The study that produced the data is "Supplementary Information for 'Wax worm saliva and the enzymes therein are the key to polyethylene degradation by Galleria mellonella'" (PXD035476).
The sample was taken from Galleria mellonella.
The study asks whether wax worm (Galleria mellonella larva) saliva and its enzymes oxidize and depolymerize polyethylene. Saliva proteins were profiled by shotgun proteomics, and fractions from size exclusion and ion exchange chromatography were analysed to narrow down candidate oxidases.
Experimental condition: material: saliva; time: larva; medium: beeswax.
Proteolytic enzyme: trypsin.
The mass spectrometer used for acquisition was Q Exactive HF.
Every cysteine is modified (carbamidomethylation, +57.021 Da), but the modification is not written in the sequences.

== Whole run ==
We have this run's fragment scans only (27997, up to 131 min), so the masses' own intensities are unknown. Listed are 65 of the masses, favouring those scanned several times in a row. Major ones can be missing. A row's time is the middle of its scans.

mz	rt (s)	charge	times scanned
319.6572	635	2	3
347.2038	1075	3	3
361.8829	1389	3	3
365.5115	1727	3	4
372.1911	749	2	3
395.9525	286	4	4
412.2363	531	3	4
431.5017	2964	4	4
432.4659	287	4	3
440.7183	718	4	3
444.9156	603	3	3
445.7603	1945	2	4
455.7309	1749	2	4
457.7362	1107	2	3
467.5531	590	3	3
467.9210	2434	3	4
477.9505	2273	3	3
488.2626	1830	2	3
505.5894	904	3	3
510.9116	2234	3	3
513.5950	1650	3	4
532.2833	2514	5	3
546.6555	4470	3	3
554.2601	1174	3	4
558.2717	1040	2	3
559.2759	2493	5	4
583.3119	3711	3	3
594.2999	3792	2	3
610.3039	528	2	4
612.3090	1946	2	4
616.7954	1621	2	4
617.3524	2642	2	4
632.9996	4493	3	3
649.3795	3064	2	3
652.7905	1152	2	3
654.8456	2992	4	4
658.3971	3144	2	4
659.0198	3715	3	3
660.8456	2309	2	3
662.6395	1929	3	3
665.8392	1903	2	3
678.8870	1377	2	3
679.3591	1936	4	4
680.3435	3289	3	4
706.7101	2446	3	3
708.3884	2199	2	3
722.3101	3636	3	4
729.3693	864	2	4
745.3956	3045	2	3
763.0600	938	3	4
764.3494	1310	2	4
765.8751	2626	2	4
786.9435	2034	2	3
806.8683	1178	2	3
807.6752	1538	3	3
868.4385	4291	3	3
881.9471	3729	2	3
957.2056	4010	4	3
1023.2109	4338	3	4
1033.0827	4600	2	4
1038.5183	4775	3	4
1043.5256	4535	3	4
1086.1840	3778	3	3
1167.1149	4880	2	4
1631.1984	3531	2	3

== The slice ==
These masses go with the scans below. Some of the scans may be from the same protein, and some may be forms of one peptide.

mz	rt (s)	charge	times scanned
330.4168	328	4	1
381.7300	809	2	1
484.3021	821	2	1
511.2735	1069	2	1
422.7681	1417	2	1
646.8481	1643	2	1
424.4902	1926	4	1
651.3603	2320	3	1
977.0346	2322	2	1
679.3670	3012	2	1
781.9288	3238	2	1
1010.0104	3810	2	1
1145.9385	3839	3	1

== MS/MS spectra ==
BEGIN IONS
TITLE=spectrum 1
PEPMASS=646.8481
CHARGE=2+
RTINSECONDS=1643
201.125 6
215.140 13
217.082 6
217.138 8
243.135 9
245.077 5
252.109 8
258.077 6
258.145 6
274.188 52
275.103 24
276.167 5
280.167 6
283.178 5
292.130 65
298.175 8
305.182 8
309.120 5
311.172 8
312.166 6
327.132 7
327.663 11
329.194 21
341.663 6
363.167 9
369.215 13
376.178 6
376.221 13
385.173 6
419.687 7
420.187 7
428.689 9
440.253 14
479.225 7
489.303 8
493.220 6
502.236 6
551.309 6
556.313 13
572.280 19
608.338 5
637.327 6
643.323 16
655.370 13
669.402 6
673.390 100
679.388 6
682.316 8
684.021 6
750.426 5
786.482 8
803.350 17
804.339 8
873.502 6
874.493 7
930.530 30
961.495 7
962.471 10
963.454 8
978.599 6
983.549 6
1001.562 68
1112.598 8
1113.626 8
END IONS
Matched peaks:
  201.125 internal-SI
  258.145 internal-GSI
  275.103 b2-NH3
  280.167 internal-SIP-H2O
  292.130 b2
  298.175 internal-SIP
  305.182 y3
  363.167 b3
  369.215 internal-PSLA
  376.221 y4
  420.187 b4
  440.253 internal-PSLAA
  489.303 y5
  556.313 y12-H2O^2
  655.370 y7-H2O
  673.390 y7
  786.482 y8
  873.502 y9
  930.530 y10
  983.549 y11-H2O
  1001.562 y11
  1112.598 y12-NH3
ID: YQAGSIPSLAASK, 0.99

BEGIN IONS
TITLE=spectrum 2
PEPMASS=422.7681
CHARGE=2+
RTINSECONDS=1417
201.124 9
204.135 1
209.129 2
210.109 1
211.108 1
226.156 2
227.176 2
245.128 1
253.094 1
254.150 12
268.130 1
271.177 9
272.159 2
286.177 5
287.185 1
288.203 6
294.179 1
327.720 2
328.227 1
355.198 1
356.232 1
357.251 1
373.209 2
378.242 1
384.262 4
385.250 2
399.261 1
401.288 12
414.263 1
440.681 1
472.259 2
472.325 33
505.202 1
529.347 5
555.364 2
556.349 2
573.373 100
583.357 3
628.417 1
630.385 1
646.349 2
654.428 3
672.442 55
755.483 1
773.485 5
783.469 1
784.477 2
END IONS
Matched peaks:
  201.124 internal-TV
  227.176 internal-LL
  254.150 b3-H2O
  271.177 y2-NH3
  272.159 b3
  286.177 internal-TAL
  288.203 y2
  327.720 y6-H2O^2
  355.198 b4-H2O
  373.209 b4
  378.242 y7-H2O^2
  384.262 y3-NH3
  399.261 internal-TALL
  401.288 y3
  472.325 y4
  555.364 y5-H2O
  556.349 y5-NH3
  573.373 y5
  654.428 y6-H2O
  672.442 y6
  755.483 y7-H2O
  773.485 y7
ID: ATVTALLR, 0.99

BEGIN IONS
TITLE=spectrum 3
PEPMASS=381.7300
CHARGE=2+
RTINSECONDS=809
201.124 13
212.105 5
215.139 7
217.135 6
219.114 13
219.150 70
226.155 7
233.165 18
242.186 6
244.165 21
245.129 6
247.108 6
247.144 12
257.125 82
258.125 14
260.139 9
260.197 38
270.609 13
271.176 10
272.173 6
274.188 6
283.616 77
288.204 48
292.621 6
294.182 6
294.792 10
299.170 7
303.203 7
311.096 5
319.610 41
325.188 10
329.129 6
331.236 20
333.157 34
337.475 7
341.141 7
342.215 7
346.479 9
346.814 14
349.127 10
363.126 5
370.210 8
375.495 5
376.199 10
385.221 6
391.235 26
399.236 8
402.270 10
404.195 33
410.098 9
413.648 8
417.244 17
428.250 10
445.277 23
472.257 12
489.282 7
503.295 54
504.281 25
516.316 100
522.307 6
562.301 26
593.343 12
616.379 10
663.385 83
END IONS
Matched peaks:
  219.150 a2
  242.186 y2-H2O
  247.144 b2
  257.125 internal-ANA
  260.197 y2
  299.170 internal-NAL
  331.236 y3
  333.157 internal-FAN
  370.210 internal-ANAL
  404.195 internal-FANA
  428.250 y4-NH3
  445.277 y4
  516.316 y5
  663.385 y6
ID: VFANALK, 0.90

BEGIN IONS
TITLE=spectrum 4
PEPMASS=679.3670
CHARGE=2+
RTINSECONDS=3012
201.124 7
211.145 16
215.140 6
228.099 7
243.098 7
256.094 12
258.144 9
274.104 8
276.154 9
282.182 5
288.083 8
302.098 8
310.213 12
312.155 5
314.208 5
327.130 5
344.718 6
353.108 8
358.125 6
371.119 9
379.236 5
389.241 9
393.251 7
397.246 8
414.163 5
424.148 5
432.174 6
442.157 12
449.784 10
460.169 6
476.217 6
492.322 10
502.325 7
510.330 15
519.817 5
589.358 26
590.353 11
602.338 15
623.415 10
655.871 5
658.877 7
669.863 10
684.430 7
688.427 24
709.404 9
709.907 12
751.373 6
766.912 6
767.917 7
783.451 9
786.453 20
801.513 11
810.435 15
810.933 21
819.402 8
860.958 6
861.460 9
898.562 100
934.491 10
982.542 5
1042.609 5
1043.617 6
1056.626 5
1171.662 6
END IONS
Matched peaks:
  201.124 internal-SL
  211.145 internal-PL
  258.144 y2-H2O
  274.104 a3
  276.154 y2
  288.083 internal-DDG
  302.098 b3
  310.213 internal-PLV
  314.208 internal-SLL
  344.718 y6^2
  389.241 y3
  397.246 internal-PLVS
  432.174 a5
  442.157 b5-H2O
  449.784 y8^2
  460.169 b5
  502.325 y4
  510.330 internal-PLVSL
  519.817 y10-H2O^2
  589.358 y5
  623.415 internal-PLVSLL
  688.427 y6
  801.513 y7
  898.562 y8
  1056.626 y10
  1171.662 y11
ID: ADDGTPLVSLLEK, 0.99

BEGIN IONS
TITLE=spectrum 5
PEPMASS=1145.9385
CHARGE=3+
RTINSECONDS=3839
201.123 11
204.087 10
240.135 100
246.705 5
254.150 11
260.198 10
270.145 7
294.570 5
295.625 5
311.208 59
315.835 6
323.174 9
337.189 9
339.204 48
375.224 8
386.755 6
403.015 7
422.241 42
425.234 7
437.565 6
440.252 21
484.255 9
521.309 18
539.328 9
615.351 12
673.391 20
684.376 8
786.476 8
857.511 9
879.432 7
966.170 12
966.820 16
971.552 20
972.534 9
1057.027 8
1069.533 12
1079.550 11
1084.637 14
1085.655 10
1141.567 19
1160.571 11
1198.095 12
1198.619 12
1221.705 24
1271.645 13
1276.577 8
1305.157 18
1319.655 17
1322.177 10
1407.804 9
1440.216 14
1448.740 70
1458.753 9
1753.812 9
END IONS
Matched peaks:
  201.123 b2
  240.135 internal-PAA
  254.150 internal-VPG
  260.198 y2
  339.204 internal-VPAA
  375.224 y3
  422.241 b5-H2O
  440.252 b5
  521.309 b6-H2O
  539.328 b6
  615.351 internal-PGVTFL
  673.391 y6
  786.476 y7
  857.511 y8
  971.552 y9
  1069.533 y20^2
  1084.637 y10
  1141.567 y22^2
  1198.095 y23^2
  1221.705 y11
  1271.645 y24^2
  1322.177 y25^2
  1407.804 y13
  1440.216 y28-NH3^2
  1448.740 y28^2
ID: TVPAAVPGVTFLSGGQSEEEASVHLNAINAIDLK isolated at M+1, 0.99

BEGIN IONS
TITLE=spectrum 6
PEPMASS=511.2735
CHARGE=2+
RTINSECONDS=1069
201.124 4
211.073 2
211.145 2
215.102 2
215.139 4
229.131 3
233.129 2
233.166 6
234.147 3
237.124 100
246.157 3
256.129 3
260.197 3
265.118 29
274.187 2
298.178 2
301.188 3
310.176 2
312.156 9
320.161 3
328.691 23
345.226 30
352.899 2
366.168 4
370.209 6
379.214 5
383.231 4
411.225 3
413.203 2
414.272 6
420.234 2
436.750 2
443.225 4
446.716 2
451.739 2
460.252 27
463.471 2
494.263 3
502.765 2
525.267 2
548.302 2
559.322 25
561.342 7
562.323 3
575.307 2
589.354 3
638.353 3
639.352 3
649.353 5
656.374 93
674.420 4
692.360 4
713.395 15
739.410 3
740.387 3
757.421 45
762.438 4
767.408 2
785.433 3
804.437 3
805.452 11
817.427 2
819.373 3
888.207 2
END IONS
Matched peaks:
  215.102 internal-VD
  229.131 y2-NH3
  237.124 a2
  246.157 y2
  265.118 b2
  298.178 internal-TPV
  312.156 internal-PVD
  328.691 y6^2
  345.226 y3
  366.168 b3
  370.209 y7-H2O^2
  379.214 y7^2
  411.225 internal-PVDV
  413.203 internal-TPVD
  443.225 y4-NH3
  451.739 y8-H2O^2
  460.252 y4
  559.322 y5
  639.352 y6-NH3
  656.374 y6
  739.410 y7-H2O
  757.421 y7
ID: TYTPVDVAR, 0.99

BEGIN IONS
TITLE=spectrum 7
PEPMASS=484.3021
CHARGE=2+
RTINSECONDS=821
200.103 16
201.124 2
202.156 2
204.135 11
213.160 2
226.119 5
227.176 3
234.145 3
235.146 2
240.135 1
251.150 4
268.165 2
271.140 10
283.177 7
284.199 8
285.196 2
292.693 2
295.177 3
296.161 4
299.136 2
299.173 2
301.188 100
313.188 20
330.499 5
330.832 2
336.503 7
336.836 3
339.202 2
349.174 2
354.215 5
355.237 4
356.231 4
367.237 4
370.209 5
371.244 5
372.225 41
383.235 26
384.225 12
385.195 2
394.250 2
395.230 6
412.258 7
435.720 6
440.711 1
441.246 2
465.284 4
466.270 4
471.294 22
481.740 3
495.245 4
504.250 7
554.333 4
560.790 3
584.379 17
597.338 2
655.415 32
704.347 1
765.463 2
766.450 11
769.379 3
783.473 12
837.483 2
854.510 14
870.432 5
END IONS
Matched peaks:
  200.103 internal-AQ
  204.135 y2
  213.160 internal-IV
  226.119 internal-APG
  268.165 internal-VAP
  271.140 internal-AQA
  283.177 y3-H2O
  284.199 internal-AIV
  285.196 a3
  292.693 y6^2
  295.177 b3-H2O
  296.161 b3-NH3
  301.188 y3
  313.188 b3
  354.215 y4-H2O
  355.237 internal-AIVA
  356.231 a4
  372.225 y4
  384.225 b4
  412.258 internal-QAIV
  471.294 y5
  584.379 y6
  655.415 y7
  766.450 y8-NH3
  783.473 y8
  837.483 y9-NH3
  854.510 y9
ID: IAQAIVAPGK, 0.99

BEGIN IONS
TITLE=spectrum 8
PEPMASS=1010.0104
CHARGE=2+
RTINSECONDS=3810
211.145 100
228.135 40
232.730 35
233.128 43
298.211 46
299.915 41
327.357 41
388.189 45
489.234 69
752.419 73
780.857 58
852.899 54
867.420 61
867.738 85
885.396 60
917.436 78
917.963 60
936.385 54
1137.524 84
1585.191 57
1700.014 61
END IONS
Matched peaks: no assignments
ID: no confident match

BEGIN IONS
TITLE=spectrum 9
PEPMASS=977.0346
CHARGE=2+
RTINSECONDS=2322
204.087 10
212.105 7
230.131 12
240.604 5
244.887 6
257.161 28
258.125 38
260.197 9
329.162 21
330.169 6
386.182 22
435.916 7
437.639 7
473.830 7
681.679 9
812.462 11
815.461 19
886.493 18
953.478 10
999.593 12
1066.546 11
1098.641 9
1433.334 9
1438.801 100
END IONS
Matched peaks:
  230.131 a2
  257.161 internal-AGK
  258.125 b2
  260.197 y2
  329.162 b3
  386.182 b4
  812.462 y15^2
  815.461 y7
  886.493 y8
  953.478 b9
  999.593 y9
  1098.641 y10
  1438.801 y13
ID: AWAGKPENVLAGQQELLK isolated at M+1, 0.99

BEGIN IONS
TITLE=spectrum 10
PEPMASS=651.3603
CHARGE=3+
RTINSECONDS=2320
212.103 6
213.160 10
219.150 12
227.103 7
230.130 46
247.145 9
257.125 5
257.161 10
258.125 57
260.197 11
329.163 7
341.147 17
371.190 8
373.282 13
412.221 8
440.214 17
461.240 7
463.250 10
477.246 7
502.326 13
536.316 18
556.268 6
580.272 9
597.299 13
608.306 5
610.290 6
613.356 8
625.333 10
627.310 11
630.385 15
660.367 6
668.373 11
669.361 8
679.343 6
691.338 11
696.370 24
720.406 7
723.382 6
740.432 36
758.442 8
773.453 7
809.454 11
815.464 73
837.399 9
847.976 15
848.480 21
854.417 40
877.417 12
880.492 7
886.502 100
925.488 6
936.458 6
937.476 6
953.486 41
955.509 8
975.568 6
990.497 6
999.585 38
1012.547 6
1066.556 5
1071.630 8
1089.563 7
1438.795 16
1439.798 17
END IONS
Matched peaks:
  213.160 internal-VL
  227.103 internal-PE
  230.130 a2
  257.125 internal-QQ
  257.161 internal-AGK
  258.125 b2
  260.197 y2
  329.163 b3
  341.147 internal-PEN
  371.190 internal-QEL
  373.282 y3
  412.221 internal-GKPE
  440.214 internal-PENV
  477.246 b9^2
  502.326 y4
  613.356 y5-NH3
  630.385 y5
  740.432 y6-H2O
  758.442 y6
  815.464 y7
  837.399 b8-NH3
  847.976 y16^2
  848.480 y16^2 M+1
  854.417 b8
  886.502 y8
  925.488 a9
  936.458 b9-NH3
  953.486 b9
  999.585 y9
  1438.795 y13
  1439.798 y13 M+1
ID: AWAGKPENVLAGQQELLK, 0.99

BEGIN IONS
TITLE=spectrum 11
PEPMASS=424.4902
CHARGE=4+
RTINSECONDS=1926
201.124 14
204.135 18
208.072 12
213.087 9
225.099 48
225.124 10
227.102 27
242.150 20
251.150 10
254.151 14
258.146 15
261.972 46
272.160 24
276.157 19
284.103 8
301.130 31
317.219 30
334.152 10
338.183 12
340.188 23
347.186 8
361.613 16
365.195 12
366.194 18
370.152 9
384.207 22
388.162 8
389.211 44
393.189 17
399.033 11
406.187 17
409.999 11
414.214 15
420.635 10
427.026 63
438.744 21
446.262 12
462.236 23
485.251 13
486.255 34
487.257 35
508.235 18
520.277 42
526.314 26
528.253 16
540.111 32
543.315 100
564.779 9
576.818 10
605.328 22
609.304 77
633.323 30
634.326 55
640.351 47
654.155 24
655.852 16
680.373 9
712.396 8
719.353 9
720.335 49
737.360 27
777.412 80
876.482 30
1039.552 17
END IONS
Matched peaks:
  254.151 b3-H2O
  272.160 b3
  347.186 y8^3
  365.195 internal-NHL
  389.211 y6^2
  438.744 y7^2
  520.277 y8^2
  526.314 y4
  543.315 b6
  576.818 y9^2
  605.328 y10^2
  640.351 y5
  655.852 y11^2
  712.396 y12^2
  777.412 y6
  876.482 y7
  1039.552 y8
ID: ASLLTGLYVHNHLTR, 0.99

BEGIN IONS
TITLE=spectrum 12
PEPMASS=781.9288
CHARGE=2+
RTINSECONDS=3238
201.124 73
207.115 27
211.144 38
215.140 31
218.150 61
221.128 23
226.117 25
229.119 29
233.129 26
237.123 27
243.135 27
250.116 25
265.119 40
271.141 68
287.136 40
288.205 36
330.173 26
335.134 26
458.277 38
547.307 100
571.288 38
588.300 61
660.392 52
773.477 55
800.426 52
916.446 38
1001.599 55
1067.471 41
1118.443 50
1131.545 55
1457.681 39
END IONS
Matched peaks:
  201.124 y2-NH3
  218.150 y2
  271.141 b3
  335.134 internal-GNY
  547.307 y5
  660.392 y6
  773.477 y7
ID: VGNYQEVLLSLEAK, 0.90

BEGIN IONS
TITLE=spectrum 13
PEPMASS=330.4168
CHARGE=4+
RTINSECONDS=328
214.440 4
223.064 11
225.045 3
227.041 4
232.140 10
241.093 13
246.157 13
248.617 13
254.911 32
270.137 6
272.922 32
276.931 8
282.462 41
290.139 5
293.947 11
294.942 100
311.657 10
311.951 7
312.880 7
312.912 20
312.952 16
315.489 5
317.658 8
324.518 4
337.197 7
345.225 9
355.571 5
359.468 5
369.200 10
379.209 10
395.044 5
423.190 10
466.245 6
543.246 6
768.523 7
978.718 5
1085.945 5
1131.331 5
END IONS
Matched peaks: no assignments
ID: no confident match

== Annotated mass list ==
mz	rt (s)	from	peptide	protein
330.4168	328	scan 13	no label	-
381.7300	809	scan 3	VFANALK	N-acetylglucosamine-6-sulfatase-like isoform X1 (A0ABM3MKT6)
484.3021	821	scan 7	IAQAIVAPGK	Fructose-bisphosphate aldolase (A0ABM3MKG9)
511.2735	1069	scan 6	TYTPVDVAR	Fructose-bisphosphate aldolase (A0ABM3MKG9)
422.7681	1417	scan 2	ATVTALLR	Fructose-bisphosphate aldolase (A0ABM3MKG9)
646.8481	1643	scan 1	YQAGSIPSLAASK	Fructose-bisphosphate aldolase (A0ABM3MKG9)
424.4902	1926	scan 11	ASLLTGLYVHNHLTR	N-acetylglucosamine-6-sulfatase-like isoform X1 (A0ABM3MKT6)
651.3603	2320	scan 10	AWAGKPENVLAGQQELLK	Fructose-bisphosphate aldolase (A0ABM3MKG9)
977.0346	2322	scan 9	AWAGKPENVLAGQQELLK isolated at M+1	Fructose-bisphosphate aldolase (A0ABM3MKG9)
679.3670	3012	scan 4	ADDGTPLVSLLEK	Fructose-bisphosphate aldolase (A0ABM3MKG9)
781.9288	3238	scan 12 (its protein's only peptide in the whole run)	VGNYQEVLLSLEAK	Glucosylceramidase (A0ABM3ML65) (rests on one peptide)
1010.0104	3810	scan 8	no label	-
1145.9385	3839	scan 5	TVPAAVPGVTFLSGGQSEEEASVHLNAINAIDLK isolated at M+1	Fructose-bisphosphate aldolase (A0ABM3MKG9)

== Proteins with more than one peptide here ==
- Scans 1, 2, 4, 5, 6, 7, 9 and 10: 7 peptides of Fructose-bisphosphate aldolase (LOC113515179, A0ABM3MKG9). These scans cover residues 19-28, 88-100, 243-293, 313-330 and 343-355 of its 389 residues.
- Scans 3 and 11: 2 peptides of N-acetylglucosamine-6-sulfatase-like isoform X1 (LOC113515196, A0ABM3MKT6). These scans cover residues 69-83 and 103-109 of its 503 residues.